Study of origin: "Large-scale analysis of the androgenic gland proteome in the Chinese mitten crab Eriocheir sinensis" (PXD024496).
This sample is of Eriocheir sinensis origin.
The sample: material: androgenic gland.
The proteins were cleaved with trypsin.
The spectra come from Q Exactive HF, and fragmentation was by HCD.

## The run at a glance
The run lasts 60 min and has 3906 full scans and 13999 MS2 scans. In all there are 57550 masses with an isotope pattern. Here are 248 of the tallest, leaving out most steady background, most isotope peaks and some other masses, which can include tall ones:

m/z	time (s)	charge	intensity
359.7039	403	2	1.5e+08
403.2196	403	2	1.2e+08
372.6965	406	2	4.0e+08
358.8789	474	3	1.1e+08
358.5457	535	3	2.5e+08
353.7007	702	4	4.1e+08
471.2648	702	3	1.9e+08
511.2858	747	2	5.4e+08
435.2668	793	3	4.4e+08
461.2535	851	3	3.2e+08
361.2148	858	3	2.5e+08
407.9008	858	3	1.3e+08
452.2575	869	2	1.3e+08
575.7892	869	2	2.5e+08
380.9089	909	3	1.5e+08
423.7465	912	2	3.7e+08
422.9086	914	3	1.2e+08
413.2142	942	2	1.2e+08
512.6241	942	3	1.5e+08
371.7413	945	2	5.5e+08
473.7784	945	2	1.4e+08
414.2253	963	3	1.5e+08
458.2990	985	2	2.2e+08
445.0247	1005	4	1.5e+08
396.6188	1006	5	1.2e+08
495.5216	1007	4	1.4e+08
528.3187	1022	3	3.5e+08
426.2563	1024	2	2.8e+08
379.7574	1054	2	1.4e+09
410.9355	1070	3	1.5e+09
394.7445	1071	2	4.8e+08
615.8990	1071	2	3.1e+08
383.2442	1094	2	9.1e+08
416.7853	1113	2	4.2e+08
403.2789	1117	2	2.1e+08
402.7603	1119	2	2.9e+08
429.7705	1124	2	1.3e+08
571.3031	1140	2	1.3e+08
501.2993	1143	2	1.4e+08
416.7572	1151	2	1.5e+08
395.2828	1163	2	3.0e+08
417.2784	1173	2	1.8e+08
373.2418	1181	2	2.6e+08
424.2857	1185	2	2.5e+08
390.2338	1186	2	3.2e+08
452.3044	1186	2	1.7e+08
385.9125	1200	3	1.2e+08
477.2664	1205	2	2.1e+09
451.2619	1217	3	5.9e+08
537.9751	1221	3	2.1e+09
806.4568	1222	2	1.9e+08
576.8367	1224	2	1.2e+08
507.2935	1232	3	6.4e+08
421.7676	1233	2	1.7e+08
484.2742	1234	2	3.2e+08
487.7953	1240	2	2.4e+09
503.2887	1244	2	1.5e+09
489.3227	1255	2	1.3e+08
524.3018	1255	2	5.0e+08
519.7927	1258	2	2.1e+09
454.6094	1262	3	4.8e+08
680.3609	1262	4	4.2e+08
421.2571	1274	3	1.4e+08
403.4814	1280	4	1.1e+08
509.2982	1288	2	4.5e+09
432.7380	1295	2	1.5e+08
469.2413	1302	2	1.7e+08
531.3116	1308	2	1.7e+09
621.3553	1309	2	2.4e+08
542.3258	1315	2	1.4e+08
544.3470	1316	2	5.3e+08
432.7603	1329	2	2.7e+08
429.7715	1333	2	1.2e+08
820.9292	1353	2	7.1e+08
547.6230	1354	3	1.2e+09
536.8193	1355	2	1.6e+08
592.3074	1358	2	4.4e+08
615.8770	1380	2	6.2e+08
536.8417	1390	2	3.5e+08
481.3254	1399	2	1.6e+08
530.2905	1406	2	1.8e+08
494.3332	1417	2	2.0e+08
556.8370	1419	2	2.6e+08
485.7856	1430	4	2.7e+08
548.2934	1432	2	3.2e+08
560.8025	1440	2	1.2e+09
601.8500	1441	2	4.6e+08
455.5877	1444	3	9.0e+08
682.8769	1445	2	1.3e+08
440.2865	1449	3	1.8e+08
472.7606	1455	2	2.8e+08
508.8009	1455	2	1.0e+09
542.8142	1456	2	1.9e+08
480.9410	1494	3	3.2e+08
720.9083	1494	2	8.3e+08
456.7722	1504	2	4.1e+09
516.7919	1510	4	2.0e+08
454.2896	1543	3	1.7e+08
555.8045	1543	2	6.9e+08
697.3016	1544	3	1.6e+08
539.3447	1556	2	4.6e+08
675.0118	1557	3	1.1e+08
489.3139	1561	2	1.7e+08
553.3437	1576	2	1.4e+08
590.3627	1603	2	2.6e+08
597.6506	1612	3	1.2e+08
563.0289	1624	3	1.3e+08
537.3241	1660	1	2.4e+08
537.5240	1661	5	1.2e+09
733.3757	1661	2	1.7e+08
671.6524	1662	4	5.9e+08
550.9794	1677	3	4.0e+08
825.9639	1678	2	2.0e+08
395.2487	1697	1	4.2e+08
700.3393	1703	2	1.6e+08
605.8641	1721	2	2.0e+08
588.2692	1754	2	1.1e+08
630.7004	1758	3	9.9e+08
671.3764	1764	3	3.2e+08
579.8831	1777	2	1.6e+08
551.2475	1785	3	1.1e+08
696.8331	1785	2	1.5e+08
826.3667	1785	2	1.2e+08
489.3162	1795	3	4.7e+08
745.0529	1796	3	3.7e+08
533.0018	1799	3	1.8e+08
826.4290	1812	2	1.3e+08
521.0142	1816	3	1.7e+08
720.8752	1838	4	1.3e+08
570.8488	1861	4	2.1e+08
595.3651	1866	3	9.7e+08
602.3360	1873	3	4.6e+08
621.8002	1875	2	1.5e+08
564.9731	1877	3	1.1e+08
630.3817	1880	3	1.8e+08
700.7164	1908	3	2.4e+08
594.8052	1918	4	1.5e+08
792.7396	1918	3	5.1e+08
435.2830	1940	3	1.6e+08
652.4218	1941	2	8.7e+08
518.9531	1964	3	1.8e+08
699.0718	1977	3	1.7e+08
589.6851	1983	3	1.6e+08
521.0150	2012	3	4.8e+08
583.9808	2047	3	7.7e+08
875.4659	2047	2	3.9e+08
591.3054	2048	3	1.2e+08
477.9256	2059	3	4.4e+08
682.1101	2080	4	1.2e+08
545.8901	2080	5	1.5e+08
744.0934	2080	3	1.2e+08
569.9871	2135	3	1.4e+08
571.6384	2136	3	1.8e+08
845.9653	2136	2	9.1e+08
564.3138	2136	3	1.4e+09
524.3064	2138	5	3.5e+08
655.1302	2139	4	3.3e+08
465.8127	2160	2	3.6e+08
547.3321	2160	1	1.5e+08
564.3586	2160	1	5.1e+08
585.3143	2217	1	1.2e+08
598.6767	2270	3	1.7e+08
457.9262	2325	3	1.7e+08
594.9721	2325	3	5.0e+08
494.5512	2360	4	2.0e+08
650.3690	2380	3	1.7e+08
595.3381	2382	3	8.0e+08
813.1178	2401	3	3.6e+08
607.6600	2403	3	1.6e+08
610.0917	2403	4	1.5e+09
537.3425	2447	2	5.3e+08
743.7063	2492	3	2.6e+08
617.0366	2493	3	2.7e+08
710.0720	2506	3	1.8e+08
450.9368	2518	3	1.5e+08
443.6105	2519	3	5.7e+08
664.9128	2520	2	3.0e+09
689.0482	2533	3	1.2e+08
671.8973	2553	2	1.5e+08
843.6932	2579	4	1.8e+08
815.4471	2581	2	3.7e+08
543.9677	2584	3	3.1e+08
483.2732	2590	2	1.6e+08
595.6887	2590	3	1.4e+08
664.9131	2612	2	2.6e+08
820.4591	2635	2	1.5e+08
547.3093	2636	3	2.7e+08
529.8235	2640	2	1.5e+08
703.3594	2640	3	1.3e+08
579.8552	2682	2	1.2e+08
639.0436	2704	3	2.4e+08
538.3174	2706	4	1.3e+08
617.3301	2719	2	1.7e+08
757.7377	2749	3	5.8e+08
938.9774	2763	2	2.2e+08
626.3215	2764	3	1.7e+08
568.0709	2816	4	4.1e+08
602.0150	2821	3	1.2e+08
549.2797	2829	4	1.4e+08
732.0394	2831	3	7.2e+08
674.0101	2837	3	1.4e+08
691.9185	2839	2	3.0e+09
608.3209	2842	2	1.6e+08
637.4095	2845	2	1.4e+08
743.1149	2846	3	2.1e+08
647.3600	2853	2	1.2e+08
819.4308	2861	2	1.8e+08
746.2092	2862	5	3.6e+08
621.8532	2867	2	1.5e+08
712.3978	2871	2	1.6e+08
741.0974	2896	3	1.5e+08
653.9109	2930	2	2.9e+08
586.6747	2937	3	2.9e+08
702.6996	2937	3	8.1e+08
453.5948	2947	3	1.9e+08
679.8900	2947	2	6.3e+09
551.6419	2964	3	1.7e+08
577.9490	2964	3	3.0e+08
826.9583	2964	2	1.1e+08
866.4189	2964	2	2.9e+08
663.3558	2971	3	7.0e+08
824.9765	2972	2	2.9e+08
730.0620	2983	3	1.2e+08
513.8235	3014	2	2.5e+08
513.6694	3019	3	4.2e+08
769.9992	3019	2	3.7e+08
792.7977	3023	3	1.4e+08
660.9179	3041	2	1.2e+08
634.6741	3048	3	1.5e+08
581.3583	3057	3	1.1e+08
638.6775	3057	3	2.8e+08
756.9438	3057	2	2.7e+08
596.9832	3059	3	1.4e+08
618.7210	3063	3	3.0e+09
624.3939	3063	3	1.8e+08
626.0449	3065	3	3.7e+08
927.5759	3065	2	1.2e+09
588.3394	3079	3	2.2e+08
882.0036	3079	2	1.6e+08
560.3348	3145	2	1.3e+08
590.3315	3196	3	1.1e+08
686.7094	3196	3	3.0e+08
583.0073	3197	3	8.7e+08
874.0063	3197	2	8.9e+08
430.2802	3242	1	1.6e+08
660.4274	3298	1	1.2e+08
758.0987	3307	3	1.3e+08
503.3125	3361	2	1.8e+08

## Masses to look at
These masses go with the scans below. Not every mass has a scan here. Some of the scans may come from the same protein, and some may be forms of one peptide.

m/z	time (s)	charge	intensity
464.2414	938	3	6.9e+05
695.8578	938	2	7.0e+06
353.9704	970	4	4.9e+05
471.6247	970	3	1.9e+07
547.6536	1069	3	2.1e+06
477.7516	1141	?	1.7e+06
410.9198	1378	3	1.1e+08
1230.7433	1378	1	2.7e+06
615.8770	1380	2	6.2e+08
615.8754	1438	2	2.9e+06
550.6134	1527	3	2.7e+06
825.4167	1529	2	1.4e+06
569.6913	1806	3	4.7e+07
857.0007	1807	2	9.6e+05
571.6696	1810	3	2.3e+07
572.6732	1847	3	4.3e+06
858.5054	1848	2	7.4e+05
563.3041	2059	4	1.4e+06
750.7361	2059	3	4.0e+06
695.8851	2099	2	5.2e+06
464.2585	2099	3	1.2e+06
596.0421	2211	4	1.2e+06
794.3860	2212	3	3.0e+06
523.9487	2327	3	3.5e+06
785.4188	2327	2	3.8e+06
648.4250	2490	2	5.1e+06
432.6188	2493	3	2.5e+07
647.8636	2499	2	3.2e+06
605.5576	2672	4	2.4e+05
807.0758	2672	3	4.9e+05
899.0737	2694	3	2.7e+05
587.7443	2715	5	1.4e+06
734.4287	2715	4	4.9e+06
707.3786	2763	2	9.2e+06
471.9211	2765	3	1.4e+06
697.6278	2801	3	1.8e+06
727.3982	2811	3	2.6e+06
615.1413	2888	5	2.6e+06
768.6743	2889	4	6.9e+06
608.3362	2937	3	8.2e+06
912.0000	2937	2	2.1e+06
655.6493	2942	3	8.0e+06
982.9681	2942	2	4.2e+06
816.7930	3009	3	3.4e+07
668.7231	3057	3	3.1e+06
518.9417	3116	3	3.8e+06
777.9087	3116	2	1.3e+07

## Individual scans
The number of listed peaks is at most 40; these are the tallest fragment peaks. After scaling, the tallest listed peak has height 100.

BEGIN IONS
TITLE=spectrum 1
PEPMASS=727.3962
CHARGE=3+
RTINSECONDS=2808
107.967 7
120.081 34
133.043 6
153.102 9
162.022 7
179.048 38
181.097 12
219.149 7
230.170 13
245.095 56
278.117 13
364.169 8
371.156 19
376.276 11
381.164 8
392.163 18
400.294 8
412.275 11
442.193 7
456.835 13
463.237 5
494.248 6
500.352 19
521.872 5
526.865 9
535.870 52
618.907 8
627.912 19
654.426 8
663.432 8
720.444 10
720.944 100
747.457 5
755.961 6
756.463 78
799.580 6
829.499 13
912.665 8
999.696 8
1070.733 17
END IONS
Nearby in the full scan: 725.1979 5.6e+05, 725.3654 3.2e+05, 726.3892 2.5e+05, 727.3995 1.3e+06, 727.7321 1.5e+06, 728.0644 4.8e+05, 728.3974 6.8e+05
Peptide: (+229.16)-K(+229.16)VIISAPSADAPM(+15.99)FVC(+57.02) (prob. 98%)
Assigned peaks: F immonium (120.08) | C(cam) immonium (133.04) | y1 (179.05) | intact tag (230.17) | internal-PM(+15.99) (245.10) | y2 (278.12) | internal-PSAD (371.16) | internal-PM(+15.99)F (392.16) | b3^2 (400.29) | internal-PSADA (442.19) | b4^2 (456.84) | b5^2 (500.35) | b6-18^2 (526.87) | b6^2 (535.87) | b8-18^2 (618.91) | b8^2 (627.91) | b9-18^2 (654.43) | b9^2 (663.43) | b10^2 (720.94) | b11-18^2 (747.46) | b11^2 (756.46) | b3 (799.58) | b4 (912.67) | b5 (999.70) | b6 (1070.73)

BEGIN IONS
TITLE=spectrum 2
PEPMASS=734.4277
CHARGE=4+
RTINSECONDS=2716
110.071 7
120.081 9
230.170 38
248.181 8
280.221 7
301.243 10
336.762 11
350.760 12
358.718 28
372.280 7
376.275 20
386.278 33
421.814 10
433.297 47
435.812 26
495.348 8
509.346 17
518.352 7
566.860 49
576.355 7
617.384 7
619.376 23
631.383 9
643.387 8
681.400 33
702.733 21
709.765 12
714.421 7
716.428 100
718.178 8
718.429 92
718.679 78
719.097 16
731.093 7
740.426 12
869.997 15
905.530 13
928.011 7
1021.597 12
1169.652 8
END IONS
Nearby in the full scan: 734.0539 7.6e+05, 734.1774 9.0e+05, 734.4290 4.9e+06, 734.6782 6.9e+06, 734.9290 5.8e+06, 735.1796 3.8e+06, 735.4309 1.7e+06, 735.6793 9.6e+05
Peptide: (+229.16)-K(+229.16)IAVFN(+0.98)EM(+15.99)K(+229.16)PENIPWGK(+229.16) (prob. 99%)
Assigned peaks: F immonium (120.08) | intact tag (230.17) | b2^2 (350.76) | y4^2 (358.72) | y1 (376.28) | b3^2 (386.28) | y2 (433.30) | b4^2 (435.81) | b5^2 (509.35) | b6^2 (566.86) | y3 (619.38) | b7^2 (631.38) | b12^3 (702.73) | y4 (716.43) | prec-64^4 (718.43) | prec-64^4 13C (718.68) | b13^3 (740.43) | y8 (1169.65)

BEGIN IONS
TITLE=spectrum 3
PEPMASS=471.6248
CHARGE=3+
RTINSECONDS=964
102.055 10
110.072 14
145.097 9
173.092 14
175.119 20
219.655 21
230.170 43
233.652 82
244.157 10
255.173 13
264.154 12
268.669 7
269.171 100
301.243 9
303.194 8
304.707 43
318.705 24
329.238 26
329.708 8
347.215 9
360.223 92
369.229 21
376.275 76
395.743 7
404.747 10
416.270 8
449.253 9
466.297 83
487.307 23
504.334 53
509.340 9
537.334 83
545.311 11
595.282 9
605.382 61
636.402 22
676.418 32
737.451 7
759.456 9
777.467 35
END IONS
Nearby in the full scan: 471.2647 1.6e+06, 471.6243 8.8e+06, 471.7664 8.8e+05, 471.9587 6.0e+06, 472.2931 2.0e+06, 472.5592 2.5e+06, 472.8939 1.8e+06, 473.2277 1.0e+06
Peptide: (+229.16)-VHAVTATQK(+229.16) (prob. 99%)
Assigned peaks: H immonium (110.07) | internal-TA-28 (145.10) | internal-TA (173.09) | intact tag (230.17) | b2^2 (233.65) | y2-17^2 (244.16) | b3^2 (269.17) | a1 (301.24) | y3^2 (303.19) | b4^2 (318.71) | b1 (329.24) | y4-18^2 (329.71) | b5-18^2 (360.22) | b5^2 (369.23) | y1 (376.28) | b6-18^2 (395.74) | b6^2 (404.75) | b2 (466.30) | y2-17 (487.31) | y2 (504.33) | a3 (509.34) | b3 (537.33) | y3 (605.38) | b4 (636.40) | y4 (676.42) | b5 (737.45) | y5-18 (759.46) | y5 (777.47)

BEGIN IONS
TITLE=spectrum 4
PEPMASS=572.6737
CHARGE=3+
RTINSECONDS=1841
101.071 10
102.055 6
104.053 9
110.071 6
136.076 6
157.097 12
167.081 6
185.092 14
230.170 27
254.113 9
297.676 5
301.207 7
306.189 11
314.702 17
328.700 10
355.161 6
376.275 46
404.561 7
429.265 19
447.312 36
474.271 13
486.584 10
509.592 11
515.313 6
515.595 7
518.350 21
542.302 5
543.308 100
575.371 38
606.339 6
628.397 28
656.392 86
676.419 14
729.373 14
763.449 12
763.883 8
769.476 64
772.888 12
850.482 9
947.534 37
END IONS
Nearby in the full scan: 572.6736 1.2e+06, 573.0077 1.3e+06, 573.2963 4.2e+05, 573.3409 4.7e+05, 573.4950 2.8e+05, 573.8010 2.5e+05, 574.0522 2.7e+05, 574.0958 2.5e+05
Peptide: (+229.16)-AQNIIPSSTGAAK(+229.16) (prob. 99%)
Assigned peaks: Q immonium (101.07) | internal-PS-28 (157.10) | internal-PS-18 (167.08) | internal-PS (185.09) | intact tag (230.17) | b1 (301.21) | y1 (376.28) | b2 (429.27) | y2 (447.31) | y8^2 (474.27) | a3 (515.31) | y3 (518.35) | b3 (543.31) | y4 (575.37) | a4 (628.40) | b4 (656.39) | y5 (676.42) | y6 (763.45) | b5 (769.48) | y7 (850.48) | y8 (947.53)

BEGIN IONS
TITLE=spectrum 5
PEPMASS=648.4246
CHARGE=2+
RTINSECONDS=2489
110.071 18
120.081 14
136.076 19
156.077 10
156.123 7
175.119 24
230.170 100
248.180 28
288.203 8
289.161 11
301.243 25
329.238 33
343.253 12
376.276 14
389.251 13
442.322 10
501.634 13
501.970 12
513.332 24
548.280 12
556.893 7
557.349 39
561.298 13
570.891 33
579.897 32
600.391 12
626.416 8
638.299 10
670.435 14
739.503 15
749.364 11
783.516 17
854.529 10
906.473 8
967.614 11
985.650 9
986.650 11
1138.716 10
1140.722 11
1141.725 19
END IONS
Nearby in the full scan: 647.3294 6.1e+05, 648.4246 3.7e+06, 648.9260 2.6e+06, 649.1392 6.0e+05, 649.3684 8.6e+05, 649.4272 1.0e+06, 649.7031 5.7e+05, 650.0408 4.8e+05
Peptide: (+229.16)-VIDLIK(+229.16)H (prob. 99%)
Assigned peaks: H immonium (110.07) | y1 (156.08) | intact tag (230.17) | a1 (301.24) | b1 (329.24) | b2 (442.32) | y2 (513.33) | b3 (557.35) | b6^2 (570.89) | y3 (626.42) | b4 (670.44) | y4 (739.50) | b5 (783.52) | y5 (854.53) | y6 (967.61)

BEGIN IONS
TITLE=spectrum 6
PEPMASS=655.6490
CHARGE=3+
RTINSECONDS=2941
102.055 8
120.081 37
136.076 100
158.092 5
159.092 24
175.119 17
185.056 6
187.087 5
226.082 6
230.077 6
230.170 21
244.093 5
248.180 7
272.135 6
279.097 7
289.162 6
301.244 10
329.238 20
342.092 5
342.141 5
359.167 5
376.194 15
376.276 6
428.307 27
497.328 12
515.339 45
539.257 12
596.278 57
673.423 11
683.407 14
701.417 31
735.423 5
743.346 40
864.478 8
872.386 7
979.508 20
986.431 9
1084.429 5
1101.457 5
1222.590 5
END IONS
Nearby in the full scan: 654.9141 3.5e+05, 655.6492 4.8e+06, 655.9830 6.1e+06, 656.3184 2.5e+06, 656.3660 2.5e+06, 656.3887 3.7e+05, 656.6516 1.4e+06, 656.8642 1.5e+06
Peptide: (+229.16)-VVSWYDNEFGYSNR (prob. 99%)
Assigned peaks: E immonium (102.06) | F immonium (120.08) | Y immonium (136.08) | y1-17 (158.09) | W immonium (159.09) | y1 (175.12) | internal-NE-18 (226.08) | internal-DN (230.08) | intact tag (230.17) | internal-NE (244.09) | y2-17 (272.14) | internal-YD (279.10) | y2 (289.16) | a1 (301.24) | b1 (329.24) | y3-17 (359.17) | y3 (376.19) | b2 (428.31) | b3-18 (497.33) | b3 (515.34) | y4 (539.26) | y5 (596.28) | a4 (673.42) | b4-18 (683.41) | b4 (701.42) | y6 (743.35) | b5 (864.48) | y7 (872.39) | b6 (979.51) | y8 (986.43) | y9-17 (1084.43) | y9 (1101.46) | b8 (1222.59)

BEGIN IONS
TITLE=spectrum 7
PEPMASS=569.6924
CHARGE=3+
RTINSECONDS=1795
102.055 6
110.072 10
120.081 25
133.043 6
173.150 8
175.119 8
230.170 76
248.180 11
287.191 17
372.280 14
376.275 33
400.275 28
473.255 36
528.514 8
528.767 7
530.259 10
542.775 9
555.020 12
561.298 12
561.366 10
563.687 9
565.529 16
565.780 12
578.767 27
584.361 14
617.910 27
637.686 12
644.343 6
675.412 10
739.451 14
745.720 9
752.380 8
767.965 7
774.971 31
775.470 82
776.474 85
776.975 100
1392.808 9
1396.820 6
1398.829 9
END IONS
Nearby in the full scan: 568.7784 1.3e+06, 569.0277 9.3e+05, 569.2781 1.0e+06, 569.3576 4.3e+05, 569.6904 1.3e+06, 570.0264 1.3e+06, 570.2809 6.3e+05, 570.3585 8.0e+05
Peptide: (+229.16)-QDTISSK(+229.16)LK(+229.16) (prob. 40%)
Assigned peaks: intact tag (230.17) | y1 (376.28) | b2 (473.26) | prec-18^3 (563.69) | y7^2 (617.91) | y8^2 (675.41)

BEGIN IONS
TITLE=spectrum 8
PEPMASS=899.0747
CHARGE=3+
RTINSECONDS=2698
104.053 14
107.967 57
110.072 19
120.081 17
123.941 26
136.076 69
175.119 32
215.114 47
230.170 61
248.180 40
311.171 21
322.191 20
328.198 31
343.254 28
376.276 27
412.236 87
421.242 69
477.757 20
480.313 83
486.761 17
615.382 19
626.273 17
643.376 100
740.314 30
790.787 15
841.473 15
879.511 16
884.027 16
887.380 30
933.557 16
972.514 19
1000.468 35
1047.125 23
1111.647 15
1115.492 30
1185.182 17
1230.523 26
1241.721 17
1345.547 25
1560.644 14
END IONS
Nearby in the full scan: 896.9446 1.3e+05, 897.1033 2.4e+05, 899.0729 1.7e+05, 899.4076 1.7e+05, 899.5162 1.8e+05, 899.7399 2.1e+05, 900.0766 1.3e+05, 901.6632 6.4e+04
Peptide: (+229.16)-IHYPTMYSQDN(+0.98)DLFNC(+57.02)YQR (prob. 99%)
Assigned peaks: M immonium (104.05) | H immonium (110.07) | F immonium (120.08) | Y immonium (136.08) | y1 (175.12) | intact tag (230.17) | b3^2 (322.19) | b1 (343.25) | b5-18^2 (412.24) | b5^2 (421.24) | b6-18^2 (477.76) | b2 (480.31) | b6^2 (486.76) | a3 (615.38) | y4 (626.27) | b3 (643.38) | y5 (740.31) | b5 (841.47) | y6 (887.38) | b6 (972.51) | y7 (1000.47) | y8 (1115.49) | y9 (1230.52) | y10 (1345.55) | y12 (1560.64)

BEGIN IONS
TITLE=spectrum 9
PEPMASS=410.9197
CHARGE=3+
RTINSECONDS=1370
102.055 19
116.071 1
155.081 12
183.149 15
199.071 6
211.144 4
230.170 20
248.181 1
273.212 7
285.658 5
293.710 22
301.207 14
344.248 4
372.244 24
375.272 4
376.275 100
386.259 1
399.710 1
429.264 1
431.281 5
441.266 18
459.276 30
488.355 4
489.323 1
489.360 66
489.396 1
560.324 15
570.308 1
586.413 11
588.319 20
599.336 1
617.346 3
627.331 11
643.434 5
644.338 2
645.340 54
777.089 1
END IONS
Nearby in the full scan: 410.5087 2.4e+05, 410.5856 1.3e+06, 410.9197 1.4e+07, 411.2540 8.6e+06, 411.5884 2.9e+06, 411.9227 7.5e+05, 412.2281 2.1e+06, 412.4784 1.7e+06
Peptide: (+229.16)-AASEGPLK(+229.16) (prob. 99%)
Assigned peaks: E immonium (102.06) | internal-GP (155.08) | internal-PL-28 (183.15) | internal-PL (211.14) | intact tag (230.17) | a1 (273.21) | y3^2 (293.71) | b1 (301.21) | a2 (344.25) | b2 (372.24) | y1 (376.28) | a3 (431.28) | b3-18 (441.27) | b3 (459.28) | y2 (489.36) | a4 (560.32) | b4-18 (570.31) | y3 (586.41) | b4 (588.32) | a5 (617.35) | b5-18 (627.33) | y4 (643.43) | b5 (645.34)

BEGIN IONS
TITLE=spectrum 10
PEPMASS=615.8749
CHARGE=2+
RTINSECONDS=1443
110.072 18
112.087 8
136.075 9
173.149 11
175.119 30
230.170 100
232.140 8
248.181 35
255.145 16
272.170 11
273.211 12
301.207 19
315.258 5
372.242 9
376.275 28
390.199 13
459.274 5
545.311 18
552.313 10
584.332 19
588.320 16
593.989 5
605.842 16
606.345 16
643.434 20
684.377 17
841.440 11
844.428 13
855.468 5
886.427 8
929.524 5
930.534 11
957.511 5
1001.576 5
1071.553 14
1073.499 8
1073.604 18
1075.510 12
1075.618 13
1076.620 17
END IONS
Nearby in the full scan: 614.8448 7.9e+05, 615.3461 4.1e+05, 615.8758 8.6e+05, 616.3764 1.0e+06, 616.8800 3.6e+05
Same neutral mass as scan 9, in a different charge state. The peaks in common include that scan's b1, b2, b3, b4, y1 and y4.
Peptide: (+229.16)-AASEGPLK(+229.16) (prob. 95%)
Assigned peaks: intact tag (230.17) | a1 (273.21) | b1 (301.21) | b2 (372.24) | y1 (376.28) | b3 (459.27) | b4 (588.32) | y4 (643.43) | b7 (855.47) | y7 (930.53)

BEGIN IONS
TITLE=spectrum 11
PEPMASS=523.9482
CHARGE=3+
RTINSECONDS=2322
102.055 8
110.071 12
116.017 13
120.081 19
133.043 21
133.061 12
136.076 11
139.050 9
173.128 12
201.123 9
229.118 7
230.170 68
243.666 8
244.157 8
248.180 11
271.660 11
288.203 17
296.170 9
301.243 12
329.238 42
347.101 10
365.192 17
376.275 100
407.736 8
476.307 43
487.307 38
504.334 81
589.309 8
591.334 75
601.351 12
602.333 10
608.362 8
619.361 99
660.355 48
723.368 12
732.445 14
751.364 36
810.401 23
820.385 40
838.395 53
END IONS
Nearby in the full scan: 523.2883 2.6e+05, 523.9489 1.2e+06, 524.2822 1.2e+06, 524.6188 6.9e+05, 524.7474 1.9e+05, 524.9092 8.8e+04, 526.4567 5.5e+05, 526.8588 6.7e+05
Peptide: (+229.16)-VFDC(+57.02)SLDQK(+229.16) (prob. 99%)
Assigned peaks: F immonium (120.08) | C(cam) immonium (133.04) | internal-SL-28 (173.13) | internal-SL (201.12) | internal-LD (229.12) | intact tag (230.17) | y2-17^2 (244.16) | a1 (301.24) | b1 (329.24) | y1 (376.28) | b2 (476.31) | y2-17 (487.31) | y2 (504.33) | b3 (591.33) | y3-18 (601.35) | y3-17 (602.33) | y3 (619.36) | a4 (723.37) | y4 (732.45) | b4 (751.36) | a5 (810.40) | b5-18 (820.39) | b5 (838.40)

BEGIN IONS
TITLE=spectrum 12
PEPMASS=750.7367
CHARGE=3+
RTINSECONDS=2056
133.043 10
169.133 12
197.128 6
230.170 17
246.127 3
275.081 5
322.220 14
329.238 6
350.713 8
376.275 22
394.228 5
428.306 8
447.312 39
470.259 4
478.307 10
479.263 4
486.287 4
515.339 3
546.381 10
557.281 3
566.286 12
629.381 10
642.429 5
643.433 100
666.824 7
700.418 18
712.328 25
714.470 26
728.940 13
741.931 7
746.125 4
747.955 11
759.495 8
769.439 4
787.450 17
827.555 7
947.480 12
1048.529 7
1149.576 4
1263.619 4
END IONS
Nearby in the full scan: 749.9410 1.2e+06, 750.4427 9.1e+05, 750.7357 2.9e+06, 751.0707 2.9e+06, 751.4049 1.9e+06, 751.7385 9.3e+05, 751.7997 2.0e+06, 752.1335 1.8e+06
Peptide: (+229.16)-VVSNASC(+57.02)TTNC(+57.02)LAPVAK(+229.16) (prob. 99%)
Assigned peaks: C(cam) immonium (133.04) | internal-PV-28 (169.13) | internal-PV (197.13) | intact tag (230.17) | internal-NC(+57.02) (275.08) | y4^2 (322.22) | b1 (329.24) | y1 (376.28) | b2 (428.31) | y2 (447.31) | b3 (515.34) | y3 (546.38) | b4 (629.38) | y4 (643.43) | b5 (700.42) | y5 (714.47) | b6-18 (769.44) | b6 (787.45) | y6 (827.56) | b7 (947.48) | b8 (1048.53) | b9 (1149.58) | b10 (1263.62)

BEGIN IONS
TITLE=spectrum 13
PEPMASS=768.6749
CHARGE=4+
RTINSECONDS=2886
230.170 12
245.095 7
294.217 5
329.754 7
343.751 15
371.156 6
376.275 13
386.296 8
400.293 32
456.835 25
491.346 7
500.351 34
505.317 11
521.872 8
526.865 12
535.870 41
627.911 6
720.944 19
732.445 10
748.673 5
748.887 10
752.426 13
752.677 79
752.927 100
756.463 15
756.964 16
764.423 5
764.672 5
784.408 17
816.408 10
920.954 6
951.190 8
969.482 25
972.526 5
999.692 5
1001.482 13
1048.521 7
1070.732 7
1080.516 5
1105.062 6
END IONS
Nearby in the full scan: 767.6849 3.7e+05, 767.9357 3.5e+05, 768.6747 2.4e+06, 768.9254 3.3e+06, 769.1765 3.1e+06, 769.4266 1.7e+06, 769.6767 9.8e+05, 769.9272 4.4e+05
Peptide: not identified

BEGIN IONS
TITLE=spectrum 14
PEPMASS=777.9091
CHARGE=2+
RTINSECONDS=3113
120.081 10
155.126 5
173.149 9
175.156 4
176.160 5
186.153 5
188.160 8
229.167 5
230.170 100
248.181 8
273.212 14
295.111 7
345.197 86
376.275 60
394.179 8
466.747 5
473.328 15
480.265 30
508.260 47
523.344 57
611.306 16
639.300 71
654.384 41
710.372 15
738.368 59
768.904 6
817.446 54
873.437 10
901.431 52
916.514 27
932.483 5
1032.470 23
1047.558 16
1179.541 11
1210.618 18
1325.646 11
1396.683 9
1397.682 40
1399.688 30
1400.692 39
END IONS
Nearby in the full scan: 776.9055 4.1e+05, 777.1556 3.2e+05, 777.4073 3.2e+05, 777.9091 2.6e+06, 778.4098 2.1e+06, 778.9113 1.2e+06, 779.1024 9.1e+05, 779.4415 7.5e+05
Peptide: (+229.16)-DYMVYMFK(+229.16) (prob. 99%)
Assigned peaks: F immonium (120.08) | intact tag (230.17) | internal-YM (295.11) | b1 (345.20) | y1 (376.28) | internal-YMV (394.18) | a2 (480.27) | b2 (508.26) | y2 (523.34) | a3 (611.31) | b3 (639.30) | y3 (654.38) | a4 (710.37) | b4 (738.37) | prec-18^2 (768.90) | y4 (817.45) | a5 (873.44) | b5 (901.43) | y5 (916.51) | b6 (1032.47) | y6 (1047.56) | b7 (1179.54) | y7 (1210.62)

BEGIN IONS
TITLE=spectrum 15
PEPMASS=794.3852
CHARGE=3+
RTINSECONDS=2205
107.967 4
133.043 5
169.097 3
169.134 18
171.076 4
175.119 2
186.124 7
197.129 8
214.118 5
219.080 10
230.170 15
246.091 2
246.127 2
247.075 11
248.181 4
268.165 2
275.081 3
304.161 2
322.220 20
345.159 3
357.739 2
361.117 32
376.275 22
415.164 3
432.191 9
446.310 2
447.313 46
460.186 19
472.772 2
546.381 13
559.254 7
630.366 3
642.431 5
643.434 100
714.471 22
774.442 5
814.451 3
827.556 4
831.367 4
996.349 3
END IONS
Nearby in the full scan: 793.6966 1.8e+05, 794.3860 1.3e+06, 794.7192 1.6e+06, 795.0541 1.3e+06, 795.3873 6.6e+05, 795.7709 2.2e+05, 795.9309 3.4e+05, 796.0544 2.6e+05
Against scan 12, this peptide measures about 130.95 Da heavier. Shared peaks include that scan's y1, y2, y3, y4, y4^2, y5 and y6. Shifted by that mass: scan 12's b1 to 460.19 (b4 here), b2 to 559.25 (b5 here), b5 to 831.37 (b8 here).
Peptide: DMNVVSNASC(+57.02)TTNC(+57.02)LAPVAK(+229.16) (prob. 99%)
Assigned peaks: C(cam) immonium (133.04) | internal-AP (169.10) | internal-PV-28 (169.13) | internal-NV-28 (186.12) | internal-PV (197.13) | internal-NV (214.12) | a2 (219.08) | intact tag (230.17) | internal-MN (246.09) | b2 (247.08) | internal-APV (268.17) | internal-NC(+57.02) (275.08) | y4^2 (322.22) | internal-MNV (345.16) | y5^2 (357.74) | b3 (361.12) | y1 (376.28) | a4 (432.19) | y2 (447.31) | b4 (460.19) | y3 (546.38) | b5 (559.25) | y4 (643.43) | y5 (714.47) | y6 (827.56) | b8 (831.37)

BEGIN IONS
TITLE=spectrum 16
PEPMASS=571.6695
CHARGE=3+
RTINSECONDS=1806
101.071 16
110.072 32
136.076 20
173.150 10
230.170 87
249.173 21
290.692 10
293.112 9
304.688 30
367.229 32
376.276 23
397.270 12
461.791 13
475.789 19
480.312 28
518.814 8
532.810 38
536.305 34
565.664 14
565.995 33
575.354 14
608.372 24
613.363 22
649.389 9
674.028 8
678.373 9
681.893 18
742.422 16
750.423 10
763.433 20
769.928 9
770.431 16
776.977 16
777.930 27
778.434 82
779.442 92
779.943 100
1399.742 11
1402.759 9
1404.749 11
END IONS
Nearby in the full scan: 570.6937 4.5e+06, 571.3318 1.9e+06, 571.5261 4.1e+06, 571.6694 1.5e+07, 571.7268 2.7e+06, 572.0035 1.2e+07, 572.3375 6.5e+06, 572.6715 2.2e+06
Peptide: (+229.16)-SK(+229.16)FENLC(+57.02)K(+229.16) (prob. 98%)
Assigned peaks: intact tag (230.17) | y1 (376.28) | b4^2 (475.79) | b5^2 (532.81) | y2 (536.31) | prec-18^3 (565.66) | prec-17^3 (566.00) | y3 (649.39) | y4 (763.43)

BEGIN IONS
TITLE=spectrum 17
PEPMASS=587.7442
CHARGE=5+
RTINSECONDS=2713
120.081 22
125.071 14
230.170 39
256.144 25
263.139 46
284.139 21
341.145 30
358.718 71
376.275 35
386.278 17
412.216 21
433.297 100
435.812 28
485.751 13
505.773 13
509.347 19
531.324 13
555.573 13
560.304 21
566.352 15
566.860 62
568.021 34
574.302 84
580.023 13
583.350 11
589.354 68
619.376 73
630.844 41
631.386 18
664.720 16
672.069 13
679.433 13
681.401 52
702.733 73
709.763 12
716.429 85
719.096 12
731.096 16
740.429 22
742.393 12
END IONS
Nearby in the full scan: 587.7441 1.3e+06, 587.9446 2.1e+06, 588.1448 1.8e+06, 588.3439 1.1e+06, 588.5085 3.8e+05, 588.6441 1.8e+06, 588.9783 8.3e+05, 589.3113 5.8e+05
Same neutral mass as scan 2, at another charge and at about the same time. Shared peaks include that scan's b7^2, b12^3, b13^3, y1, y2, y3, y4 and y4^2.
Peptide: (+229.16)-K(+229.16)IAVFN(+0.98)EM(+15.99)K(+229.16)PENIPWGK(+229.16) (prob. 98%)
Assigned peaks: F immonium (120.08) | intact tag (230.17) | internal-PW-28 (256.14) | internal-PW (284.14) | internal-PEN (341.15) | y4^2 (358.72) | y1 (376.28) | b3^2 (386.28) | y2 (433.30) | b4^2 (435.81) | b5^2 (509.35) | b6^2 (566.86) | b9^3 (589.35) | y3 (619.38) | b7^2 (631.39) | b11^3 (664.72) | b12^3 (702.73) | y4 (716.43) | b13^3 (740.43)

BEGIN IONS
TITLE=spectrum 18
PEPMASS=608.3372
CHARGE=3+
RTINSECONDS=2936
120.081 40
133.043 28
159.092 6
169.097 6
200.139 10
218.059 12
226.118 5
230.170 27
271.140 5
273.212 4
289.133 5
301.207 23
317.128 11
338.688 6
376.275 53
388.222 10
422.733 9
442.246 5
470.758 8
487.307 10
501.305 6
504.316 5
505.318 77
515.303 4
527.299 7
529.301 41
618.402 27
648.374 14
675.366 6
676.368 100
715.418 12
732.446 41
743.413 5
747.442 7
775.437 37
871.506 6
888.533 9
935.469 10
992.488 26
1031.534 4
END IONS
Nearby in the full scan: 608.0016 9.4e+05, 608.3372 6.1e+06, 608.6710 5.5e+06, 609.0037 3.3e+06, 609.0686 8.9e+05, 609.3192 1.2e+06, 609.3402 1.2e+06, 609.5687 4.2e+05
Peptide: (+229.16)-APMFVC(+57.02)GVNLEK(+229.16) (prob. 99%)
Assigned peaks: F immonium (120.08) | C(cam) immonium (133.04) | internal-C(+57.02)G (218.06) | intact tag (230.17) | internal-GVN (271.14) | a1 (273.21) | b1 (301.21) | internal-VC(+57.02)G (317.13) | y1 (376.28) | y2-18 (487.31) | a3 (501.31) | y2 (505.32) | b3 (529.30) | y3 (618.40) | a4 (648.37) | b4 (676.37) | y4-17 (715.42) | y4 (732.45) | a5 (747.44) | b5 (775.44) | y6-17 (871.51) | y6 (888.53) | b6 (935.47) | b7 (992.49) | y7-17 (1031.53)

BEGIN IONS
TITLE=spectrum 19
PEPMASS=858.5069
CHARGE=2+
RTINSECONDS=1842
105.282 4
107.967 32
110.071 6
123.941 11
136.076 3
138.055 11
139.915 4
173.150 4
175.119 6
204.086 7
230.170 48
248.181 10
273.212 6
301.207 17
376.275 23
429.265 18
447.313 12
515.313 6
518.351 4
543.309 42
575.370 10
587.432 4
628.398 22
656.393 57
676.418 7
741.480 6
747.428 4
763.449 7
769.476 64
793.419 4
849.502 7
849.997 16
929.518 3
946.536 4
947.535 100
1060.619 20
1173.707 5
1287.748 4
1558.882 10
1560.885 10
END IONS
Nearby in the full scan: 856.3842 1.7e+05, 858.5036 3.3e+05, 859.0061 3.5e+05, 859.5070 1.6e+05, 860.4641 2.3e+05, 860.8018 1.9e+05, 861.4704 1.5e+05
Same neutral mass as scan 4, in a different charge state and at about the same time. Recurring here: scan 4's b5, y1, y2, y3, y4, y5, y6 and y8.
Peptide: (+229.16)-AQNIIPSSTGAAK(+229.16) (prob. 99%)
Assigned peaks: intact tag (230.17) | a1 (273.21) | b1 (301.21) | y1 (376.28) | b2 (429.27) | y2 (447.31) | a3 (515.31) | y3 (518.35) | b3 (543.31) | y4 (575.37) | a4 (628.40) | b4 (656.39) | y5 (676.42) | a5 (741.48) | y6 (763.45) | b5 (769.48) | prec-18^2 (849.50) | prec-17^2 (850.00) | y8-18 (929.52) | y8 (947.54) | y9 (1060.62) | y10 (1173.71) | y11 (1287.75)

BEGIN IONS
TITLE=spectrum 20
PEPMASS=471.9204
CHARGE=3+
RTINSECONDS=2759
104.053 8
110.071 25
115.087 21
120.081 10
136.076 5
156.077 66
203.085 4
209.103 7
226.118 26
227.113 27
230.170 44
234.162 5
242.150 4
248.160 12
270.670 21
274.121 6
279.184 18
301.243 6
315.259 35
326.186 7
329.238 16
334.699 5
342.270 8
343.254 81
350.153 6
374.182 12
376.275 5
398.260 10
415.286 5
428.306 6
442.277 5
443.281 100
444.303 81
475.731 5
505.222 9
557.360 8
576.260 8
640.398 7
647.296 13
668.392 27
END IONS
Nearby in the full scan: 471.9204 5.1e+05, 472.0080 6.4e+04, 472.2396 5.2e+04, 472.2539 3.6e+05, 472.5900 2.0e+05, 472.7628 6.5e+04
Peptide: (+229.16)-VNPQVAAMFAH (prob. 99%)
Assigned peaks: M immonium (104.05) | H immonium (110.07) | F immonium (120.08) | y1 (156.08) | internal-AM (203.09) | y2-18 (209.10) | internal-PQ (226.12) | y2 (227.11) | intact tag (230.17) | internal-VAA (242.15) | internal-AAM (274.12) | a1 (301.24) | b1 (329.24) | internal-AMF (350.15) | y3 (374.18) | a2 (415.29) | b2 (443.28) | y4 (505.22) | y5 (576.26) | a4 (640.40) | y6 (647.30) | b4 (668.39)

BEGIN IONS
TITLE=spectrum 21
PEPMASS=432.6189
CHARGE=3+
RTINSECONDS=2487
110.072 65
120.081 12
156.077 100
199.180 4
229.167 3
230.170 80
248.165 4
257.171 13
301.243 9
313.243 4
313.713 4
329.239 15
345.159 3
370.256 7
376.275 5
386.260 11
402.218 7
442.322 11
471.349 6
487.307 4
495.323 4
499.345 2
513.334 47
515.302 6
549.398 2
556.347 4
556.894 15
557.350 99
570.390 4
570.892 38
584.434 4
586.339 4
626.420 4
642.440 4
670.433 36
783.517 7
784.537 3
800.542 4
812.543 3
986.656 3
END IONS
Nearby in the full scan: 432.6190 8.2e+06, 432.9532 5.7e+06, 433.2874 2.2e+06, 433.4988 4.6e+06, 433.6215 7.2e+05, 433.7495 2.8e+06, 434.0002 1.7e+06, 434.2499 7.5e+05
Same neutral mass as scan 5, at another charge and at about the same time. Shared peaks include scan 5's b2, b3, b4, b5, b6^2, y1, y2 and y3.
Peptide: (+229.16)-VIDLIK(+229.16)H (prob. 99%)
Assigned peaks: H immonium (110.07) | y1 (156.08) | intact tag (230.17) | y2^2 (257.17) | a1 (301.24) | y3^2 (313.71) | b1 (329.24) | y4^2 (370.26) | b2 (442.32) | internal-IK(+229.16) (471.35) | y2-18 (495.32) | y2 (513.33) | b3 (557.35) | b6^2 (570.89) | internal-LIK(+229.16) (584.43) | y3 (626.42) | a4 (642.44) | b4 (670.43) | b5 (783.52)

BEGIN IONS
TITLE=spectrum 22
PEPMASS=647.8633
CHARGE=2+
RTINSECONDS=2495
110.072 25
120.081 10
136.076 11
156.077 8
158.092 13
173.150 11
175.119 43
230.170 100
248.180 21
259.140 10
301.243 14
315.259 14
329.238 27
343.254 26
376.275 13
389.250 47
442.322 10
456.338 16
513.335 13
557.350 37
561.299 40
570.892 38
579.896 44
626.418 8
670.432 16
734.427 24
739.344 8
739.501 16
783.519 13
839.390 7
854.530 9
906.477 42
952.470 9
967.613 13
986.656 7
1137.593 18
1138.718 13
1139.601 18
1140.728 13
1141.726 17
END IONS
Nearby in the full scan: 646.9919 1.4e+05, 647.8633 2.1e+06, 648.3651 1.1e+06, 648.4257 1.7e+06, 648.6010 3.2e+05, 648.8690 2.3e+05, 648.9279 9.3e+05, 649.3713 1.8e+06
Peptide: (+229.16)-LLYN(+0.98)GDLTR (prob. 99%)
Assigned peaks: Y immonium (136.08) | y1-17 (158.09) | y1 (175.12) | intact tag (230.17) | y2-17 (259.14) | a1 (315.26) | b1 (343.25) | y3 (389.25) | b2 (456.34) | y5 (561.30) | b4 (734.43) | y7 (839.39) | b6 (906.48) | y8 (952.47)

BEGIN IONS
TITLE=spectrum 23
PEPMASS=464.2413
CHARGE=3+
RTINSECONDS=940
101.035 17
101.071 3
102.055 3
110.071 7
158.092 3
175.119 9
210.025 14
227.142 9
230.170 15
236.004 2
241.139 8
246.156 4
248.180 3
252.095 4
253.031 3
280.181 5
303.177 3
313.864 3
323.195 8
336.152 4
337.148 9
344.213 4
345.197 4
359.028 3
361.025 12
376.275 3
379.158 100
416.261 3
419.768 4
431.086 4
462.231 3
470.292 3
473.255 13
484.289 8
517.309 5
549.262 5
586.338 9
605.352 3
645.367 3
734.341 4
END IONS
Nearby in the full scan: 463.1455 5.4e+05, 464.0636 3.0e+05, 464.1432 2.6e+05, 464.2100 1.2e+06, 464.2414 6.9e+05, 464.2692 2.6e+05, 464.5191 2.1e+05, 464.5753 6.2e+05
Peptide: (+229.16)-N(+0.98)QLANASSEAR (prob. 80%); or (+229.16)-NQ(+0.98)LANASSEAR (prob. 20%)
The doubt is over which residue is modified.
Assigned peaks (top candidate): Q immonium (101.07) | E immonium (102.06) | y1-17 (158.09) | y1 (175.12) | intact tag (230.17) | y2 (246.16) | b1 (345.20) | y4 (462.23) | b2 (473.26) | y5 (549.26) | b3 (586.34) | y7 (734.34)

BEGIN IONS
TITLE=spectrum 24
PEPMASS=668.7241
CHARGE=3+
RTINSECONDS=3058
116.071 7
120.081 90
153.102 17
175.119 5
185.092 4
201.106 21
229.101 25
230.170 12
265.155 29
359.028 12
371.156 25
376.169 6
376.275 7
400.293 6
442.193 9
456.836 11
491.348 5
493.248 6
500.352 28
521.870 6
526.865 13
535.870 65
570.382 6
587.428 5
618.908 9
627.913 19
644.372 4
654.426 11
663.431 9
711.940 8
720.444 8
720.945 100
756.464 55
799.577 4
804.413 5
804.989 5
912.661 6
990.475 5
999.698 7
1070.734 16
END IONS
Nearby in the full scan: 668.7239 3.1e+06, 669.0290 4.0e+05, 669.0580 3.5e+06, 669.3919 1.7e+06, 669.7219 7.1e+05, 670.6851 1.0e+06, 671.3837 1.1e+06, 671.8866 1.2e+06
Compared with scan 1, this peptide measures about 176.02 Da lighter. Shared peaks include scan 1's b5, b5^2, b6, b6^2, b8^2, b9^2, b10^2 and b11^2.
Peptide: (+229.16)-K(+229.16)VIISAPSADAPMFV (prob. 99%)
Assigned peaks: F immonium (120.08) | internal-PS (185.09) | internal-PM-28 (201.11) | internal-PM (229.10) | intact tag (230.17) | y2 (265.16) | internal-PSAD (371.16) | internal-PMF (376.17) | b3^2 (400.29) | internal-PSADA (442.19) | b4^2 (456.84) | b5-18^2 (491.35) | y4 (493.25) | b5^2 (500.35) | b6-18^2 (526.87) | b6^2 (535.87) | b1 (587.43) | b8-18^2 (618.91) | b8^2 (627.91) | b9-18^2 (654.43) | b9^2 (663.43) | b10-18^2 (711.94) | b10^2 (720.95) | b11^2 (756.46) | b3 (799.58) | b12^2 (804.99) | b4 (912.66) | b5 (999.70) | b6 (1070.73)

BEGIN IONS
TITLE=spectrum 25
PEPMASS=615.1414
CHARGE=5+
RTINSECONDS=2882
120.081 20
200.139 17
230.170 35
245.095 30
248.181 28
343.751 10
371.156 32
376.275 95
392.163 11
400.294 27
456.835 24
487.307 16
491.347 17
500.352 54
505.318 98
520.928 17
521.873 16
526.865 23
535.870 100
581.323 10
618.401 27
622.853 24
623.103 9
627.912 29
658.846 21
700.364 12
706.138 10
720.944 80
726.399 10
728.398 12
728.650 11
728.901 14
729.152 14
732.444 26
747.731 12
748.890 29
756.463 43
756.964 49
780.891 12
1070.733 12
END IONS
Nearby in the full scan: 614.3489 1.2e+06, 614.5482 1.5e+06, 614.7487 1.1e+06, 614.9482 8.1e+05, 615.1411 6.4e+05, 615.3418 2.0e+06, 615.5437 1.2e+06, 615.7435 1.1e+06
Peptide: no confident match

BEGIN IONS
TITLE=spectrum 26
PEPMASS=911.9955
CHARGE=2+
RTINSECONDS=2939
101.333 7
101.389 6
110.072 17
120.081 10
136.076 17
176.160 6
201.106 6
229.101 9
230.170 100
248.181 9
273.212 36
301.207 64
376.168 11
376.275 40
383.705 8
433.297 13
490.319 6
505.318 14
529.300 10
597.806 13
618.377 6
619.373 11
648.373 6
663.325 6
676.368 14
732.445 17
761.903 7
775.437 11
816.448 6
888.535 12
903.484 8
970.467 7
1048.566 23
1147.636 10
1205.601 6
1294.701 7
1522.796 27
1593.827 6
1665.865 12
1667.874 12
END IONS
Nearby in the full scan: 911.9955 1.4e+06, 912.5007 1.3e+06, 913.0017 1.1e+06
Same neutral mass as scan 18, in a different charge state and at about the same time. Recurring here: scan 18's b1, b3, b4, b5, y1, y2, y4 and y6.
Peptide: (+229.16)-APMFVC(+57.02)GVNLEK(+229.16) (prob. 90%)
Assigned peaks: F immonium (120.08) | internal-PM-28 (201.11) | internal-PM (229.10) | intact tag (230.17) | a1 (273.21) | b1 (301.21) | internal-PMF (376.17) | y1 (376.28) | y2 (505.32) | b3 (529.30) | a4 (648.37) | b4 (676.37) | y4 (732.45) | y11^2 (761.90) | b5 (775.44) | y6 (888.54) | prec-17^2 (903.48) | y7 (1048.57) | y8 (1147.64) | b9 (1205.60) | y9 (1294.70) | y11 (1522.80)

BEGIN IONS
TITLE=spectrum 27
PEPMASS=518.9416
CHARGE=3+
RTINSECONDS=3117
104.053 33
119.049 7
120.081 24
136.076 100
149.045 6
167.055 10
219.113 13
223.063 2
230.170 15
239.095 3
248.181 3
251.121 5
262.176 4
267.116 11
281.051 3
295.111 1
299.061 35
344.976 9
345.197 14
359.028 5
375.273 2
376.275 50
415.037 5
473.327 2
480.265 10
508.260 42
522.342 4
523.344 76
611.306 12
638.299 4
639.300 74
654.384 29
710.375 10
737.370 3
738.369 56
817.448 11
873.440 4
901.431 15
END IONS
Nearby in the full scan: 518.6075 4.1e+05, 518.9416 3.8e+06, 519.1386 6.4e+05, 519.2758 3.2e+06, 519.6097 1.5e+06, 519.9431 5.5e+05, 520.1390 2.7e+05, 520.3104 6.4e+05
The same neutral mass as scan 14, in a different charge state and at about the same time. Recurring here: that scan's b2, b3, b4, b5, y1, y2, y3 and y4.
Peptide: (+229.16)-DYMVYMFK(+229.16) (prob. 99%)
Assigned peaks: M immonium (104.05) | F immonium (120.08) | Y immonium (136.08) | intact tag (230.17) | y2^2 (262.18) | internal-YM-28 (267.12) | internal-YM (295.11) | b1 (345.20) | y1 (376.28) | a2 (480.27) | b2 (508.26) | y2 (523.34) | a3 (611.31) | b3 (639.30) | y3 (654.38) | a4 (710.38) | b4 (738.37) | y4 (817.45) | a5 (873.44) | b5 (901.43)

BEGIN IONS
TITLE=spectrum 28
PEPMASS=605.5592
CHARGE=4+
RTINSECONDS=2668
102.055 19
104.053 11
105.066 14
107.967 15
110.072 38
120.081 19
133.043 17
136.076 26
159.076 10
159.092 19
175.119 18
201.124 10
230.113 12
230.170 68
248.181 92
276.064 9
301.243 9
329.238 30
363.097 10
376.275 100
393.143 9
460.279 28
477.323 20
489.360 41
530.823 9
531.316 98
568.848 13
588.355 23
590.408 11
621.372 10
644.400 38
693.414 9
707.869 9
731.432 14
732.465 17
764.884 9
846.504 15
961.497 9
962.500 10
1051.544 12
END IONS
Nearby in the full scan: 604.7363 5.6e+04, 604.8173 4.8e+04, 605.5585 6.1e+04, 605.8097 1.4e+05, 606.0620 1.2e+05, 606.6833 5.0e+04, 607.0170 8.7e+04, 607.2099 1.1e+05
Peptide: (+229.16)-VMAISC(+57.02)DSVEDHNGWIK(+229.16) (prob. 99%)
Assigned peaks: E immonium (102.06) | M immonium (104.05) | H immonium (110.07) | C(cam) immonium (133.04) | W immonium (159.09) | internal-IS (201.12) | intact tag (230.17) | internal-C(+57.02)D (276.06) | a1 (301.24) | b1 (329.24) | internal-SC(+57.02)D (363.10) | y1 (376.28) | b2 (460.28) | y2 (489.36) | b3 (531.32) | b4 (644.40) | b5 (731.43) | y4 (732.47) | y11^2 (764.88) | y5 (846.50)

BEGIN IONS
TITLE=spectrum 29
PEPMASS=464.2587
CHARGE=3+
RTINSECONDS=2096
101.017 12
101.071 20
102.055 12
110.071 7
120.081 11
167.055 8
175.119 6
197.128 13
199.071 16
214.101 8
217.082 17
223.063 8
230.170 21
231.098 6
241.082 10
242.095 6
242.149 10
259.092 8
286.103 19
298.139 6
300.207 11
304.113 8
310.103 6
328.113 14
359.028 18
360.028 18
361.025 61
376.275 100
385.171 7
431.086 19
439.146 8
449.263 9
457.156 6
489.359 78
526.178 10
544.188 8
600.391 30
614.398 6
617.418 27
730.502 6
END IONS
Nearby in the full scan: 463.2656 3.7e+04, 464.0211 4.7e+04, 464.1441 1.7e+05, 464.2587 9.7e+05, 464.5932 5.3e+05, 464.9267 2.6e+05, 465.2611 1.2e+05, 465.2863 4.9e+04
Peptide: EESESVLQLK(+229.16) (prob. 99%)
Assigned peaks: Q immonium (101.07) | a1 (102.06) | internal-ES-18 (199.07) | internal-ES (217.08) | intact tag (230.17) | a2 (231.10) | b2-18 (241.08) | internal-LQ (242.15) | b2 (259.09) | internal-SES-18 (286.10) | internal-SES (304.11) | b3-18 (328.11) | y1 (376.28) | b4-18 (457.16) | y2 (489.36) | b5-18 (544.19) | y3-17 (600.39) | y3 (617.42) | y4 (730.50)

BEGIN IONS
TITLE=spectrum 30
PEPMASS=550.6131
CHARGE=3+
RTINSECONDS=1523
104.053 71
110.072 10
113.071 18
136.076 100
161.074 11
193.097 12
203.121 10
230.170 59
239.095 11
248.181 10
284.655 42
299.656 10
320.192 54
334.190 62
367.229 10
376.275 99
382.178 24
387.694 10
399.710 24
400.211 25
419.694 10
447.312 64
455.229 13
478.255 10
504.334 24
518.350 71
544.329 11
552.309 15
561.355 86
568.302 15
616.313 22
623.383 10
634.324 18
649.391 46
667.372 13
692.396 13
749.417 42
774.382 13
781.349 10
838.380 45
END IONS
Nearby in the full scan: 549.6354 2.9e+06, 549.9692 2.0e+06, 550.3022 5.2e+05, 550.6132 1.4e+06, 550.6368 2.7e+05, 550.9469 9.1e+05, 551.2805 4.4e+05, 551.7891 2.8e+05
Peptide: (+229.16)-DTSTM(+15.99)GYMAAK(+229.16) (prob. 99%)
Assigned peaks: M immonium (104.05) | Y immonium (136.08) | intact tag (230.17) | y1 (376.28) | y2 (447.31) | y3 (518.35) | b4-18 (616.31) | b4 (634.32) | y4 (649.39) | b6-64 (774.38) | b6 (838.38)

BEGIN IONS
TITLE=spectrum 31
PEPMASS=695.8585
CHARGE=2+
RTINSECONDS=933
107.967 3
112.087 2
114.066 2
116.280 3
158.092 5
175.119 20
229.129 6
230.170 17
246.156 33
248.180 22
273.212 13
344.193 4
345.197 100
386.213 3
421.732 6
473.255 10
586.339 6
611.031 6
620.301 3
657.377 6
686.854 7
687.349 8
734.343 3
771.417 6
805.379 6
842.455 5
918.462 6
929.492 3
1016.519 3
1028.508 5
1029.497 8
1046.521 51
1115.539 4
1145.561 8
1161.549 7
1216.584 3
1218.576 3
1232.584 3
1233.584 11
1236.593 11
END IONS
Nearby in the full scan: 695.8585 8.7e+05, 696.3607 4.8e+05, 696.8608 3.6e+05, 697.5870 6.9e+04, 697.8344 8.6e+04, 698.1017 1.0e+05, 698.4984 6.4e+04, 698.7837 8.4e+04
Peptide: (+229.16)-N(+0.98)QLANASSEAR (prob. 99%)
Assigned peaks: R-17 immonium (112.09) | y1-17 (158.09) | y1 (175.12) | y2-17 (229.13) | intact tag (230.17) | y2 (246.16) | b1 (345.20) | b2 (473.26) | b3 (586.34) | y6 (620.30) | b4 (657.38) | prec-18^2 (686.85) | prec-17^2 (687.35) | y7 (734.34) | b5 (771.42) | y8 (805.38) | b6 (842.46) | y9 (918.46) | b7 (929.49) | b8 (1016.52) | y10-18 (1028.51) | y10-17 (1029.50) | y10 (1046.52) | b9 (1145.56)

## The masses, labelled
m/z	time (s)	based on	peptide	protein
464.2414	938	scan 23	(+229.16)-N(+0.98)QLANASSEAR (site uncertain)	MnSOD
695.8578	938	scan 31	(+229.16)-N(+0.98)QLANASSEAR	MnSOD
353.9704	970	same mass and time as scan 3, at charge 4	(+229.16)-VHAVTATQK(+229.16)	Glyceraldehyde-3-phosphate dehydrogenase (D7RF64)
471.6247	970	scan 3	(+229.16)-VHAVTATQK(+229.16)	Glyceraldehyde-3-phosphate dehydrogenase (D7RF64)
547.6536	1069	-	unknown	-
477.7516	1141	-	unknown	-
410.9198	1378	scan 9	(+229.16)-AASEGPLK(+229.16)	Glyceraldehyde-3-phosphate dehydrogenase (D7RF64)
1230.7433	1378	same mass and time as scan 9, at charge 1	(+229.16)-AASEGPLK(+229.16)	Glyceraldehyde-3-phosphate dehydrogenase (D7RF64)
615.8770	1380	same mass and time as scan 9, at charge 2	(+229.16)-AASEGPLK(+229.16)	Glyceraldehyde-3-phosphate dehydrogenase (D7RF64)
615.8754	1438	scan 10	(+229.16)-AASEGPLK(+229.16)	Glyceraldehyde-3-phosphate dehydrogenase (D7RF64)
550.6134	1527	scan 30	(+229.16)-DTSTM(+15.99)GYMAAK(+229.16)	HSP90
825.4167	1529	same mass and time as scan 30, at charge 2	(+229.16)-DTSTM(+15.99)GYMAAK(+229.16)	HSP90
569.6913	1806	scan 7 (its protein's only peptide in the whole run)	(+229.16)-QDTISSK(+229.16)LK(+229.16) (only a guess)	ALB of Bos taurus, a contaminant, if the peptide is right (rests on one peptide)
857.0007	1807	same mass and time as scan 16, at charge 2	(+229.16)-SK(+229.16)FENLC(+57.02)K(+229.16)	HSP90
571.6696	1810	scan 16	(+229.16)-SK(+229.16)FENLC(+57.02)K(+229.16)	HSP90
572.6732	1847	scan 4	(+229.16)-AQNIIPSSTGAAK(+229.16)	Glyceraldehyde-3-phosphate dehydrogenase (D7RF64)
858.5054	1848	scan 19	(+229.16)-AQNIIPSSTGAAK(+229.16)	Glyceraldehyde-3-phosphate dehydrogenase (D7RF64)
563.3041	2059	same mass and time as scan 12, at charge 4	(+229.16)-VVSNASC(+57.02)TTNC(+57.02)LAPVAK(+229.16)	Glyceraldehyde-3-phosphate dehydrogenase (D7RF64)
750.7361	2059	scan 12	(+229.16)-VVSNASC(+57.02)TTNC(+57.02)LAPVAK(+229.16)	Glyceraldehyde-3-phosphate dehydrogenase (D7RF64)
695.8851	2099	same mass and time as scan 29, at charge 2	EESESVLQLK(+229.16)	CN-A
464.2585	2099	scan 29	EESESVLQLK(+229.16)	CN-A
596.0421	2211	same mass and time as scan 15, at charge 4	DMNVVSNASC(+57.02)TTNC(+57.02)LAPVAK(+229.16)	Glyceraldehyde-3-phosphate dehydrogenase (D7RF64)
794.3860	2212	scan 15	DMNVVSNASC(+57.02)TTNC(+57.02)LAPVAK(+229.16)	Glyceraldehyde-3-phosphate dehydrogenase (D7RF64)
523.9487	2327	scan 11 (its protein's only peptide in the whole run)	(+229.16)-VFDC(+57.02)SLDQK(+229.16)	Calreticulin (A0A193DUV8) (rests on one peptide)
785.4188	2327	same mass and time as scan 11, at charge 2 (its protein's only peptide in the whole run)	(+229.16)-VFDC(+57.02)SLDQK(+229.16)	Calreticulin (A0A193DUV8) (rests on one peptide)
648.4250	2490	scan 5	(+229.16)-VIDLIK(+229.16)H	Glyceraldehyde-3-phosphate dehydrogenase (D7RF64)
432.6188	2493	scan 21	(+229.16)-VIDLIK(+229.16)H	Glyceraldehyde-3-phosphate dehydrogenase (D7RF64)
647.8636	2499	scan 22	(+229.16)-LLYN(+0.98)GDLTR	Mitochondrial ARC (A0AA96HRD5)
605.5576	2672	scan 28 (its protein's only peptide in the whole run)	(+229.16)-VMAISC(+57.02)DSVEDHNGWIK(+229.16)	PRX6 (rests on one peptide)
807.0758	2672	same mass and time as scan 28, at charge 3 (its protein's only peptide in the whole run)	(+229.16)-VMAISC(+57.02)DSVEDHNGWIK(+229.16)	PRX6 (rests on one peptide)
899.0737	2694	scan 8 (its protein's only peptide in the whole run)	(+229.16)-IHYPTMYSQDN(+0.98)DLFNC(+57.02)YQR	Glutathione S-transferase 3, mitochondrial (A0A976XIK9) (rests on one peptide)
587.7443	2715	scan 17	(+229.16)-K(+229.16)IAVFN(+0.98)EM(+15.99)K(+229.16)PENIPWGK(+229.16)	Glyceraldehyde-3-phosphate dehydrogenase (D7RF64)
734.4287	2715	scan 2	(+229.16)-K(+229.16)IAVFN(+0.98)EM(+15.99)K(+229.16)PENIPWGK(+229.16)	Glyceraldehyde-3-phosphate dehydrogenase (D7RF64)
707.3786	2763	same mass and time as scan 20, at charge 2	(+229.16)-VNPQVAAMFAH	MnSOD
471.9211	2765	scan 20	(+229.16)-VNPQVAAMFAH	MnSOD
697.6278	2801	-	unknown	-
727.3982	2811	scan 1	(+229.16)-K(+229.16)VIISAPSADAPM(+15.99)FVC(+57.02)	Glyceraldehyde-3-phosphate dehydrogenase (D7RF64)
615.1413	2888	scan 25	unknown	-
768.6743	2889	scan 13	unknown	-
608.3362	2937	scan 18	(+229.16)-APMFVC(+57.02)GVNLEK(+229.16)	Glyceraldehyde-3-phosphate dehydrogenase (D7RF64)
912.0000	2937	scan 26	(+229.16)-APMFVC(+57.02)GVNLEK(+229.16)	Glyceraldehyde-3-phosphate dehydrogenase (D7RF64)
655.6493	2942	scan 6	(+229.16)-VVSWYDNEFGYSNR	Glyceraldehyde-3-phosphate dehydrogenase (D7RF64)
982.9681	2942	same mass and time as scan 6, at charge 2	(+229.16)-VVSWYDNEFGYSNR	Glyceraldehyde-3-phosphate dehydrogenase (D7RF64)
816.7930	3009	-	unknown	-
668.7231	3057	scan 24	(+229.16)-K(+229.16)VIISAPSADAPMFV	Glyceraldehyde-3-phosphate dehydrogenase (D7RF64)
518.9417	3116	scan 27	(+229.16)-DYMVYMFK(+229.16)	Glyceraldehyde-3-phosphate dehydrogenase (D7RF64)
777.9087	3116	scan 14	(+229.16)-DYMVYMFK(+229.16)	Glyceraldehyde-3-phosphate dehydrogenase (D7RF64)

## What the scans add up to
- Scans 1, 2, 3, 4, 5, 6, 9, 10, 12, 14, 15, 17, 18, 19, 21, 24, 26 and 27: 12 peptides of Glyceraldehyde-3-phosphate dehydrogenase (D7RF64, Eriocheir sinensis). These scans cover residues 38-45, 70-86, 115-136, 140-159, 175-183, 200-212, 261-268 and 307-327 of its 333 residues.
- Scans 16 and 30: 2 peptides of Heat shock protein 83 (HSP90, C4MX30, Eriocheir sinensis). These scans cover residues 553-560 and 608-618 of its 718 residues.
- Scans 20, 23 and 31: 2 peptides of superoxide dismutase (MnSOD, I6LKW8, Eriocheir sinensis). These scans cover residues 29-39 and 64-74 of its 286 residues.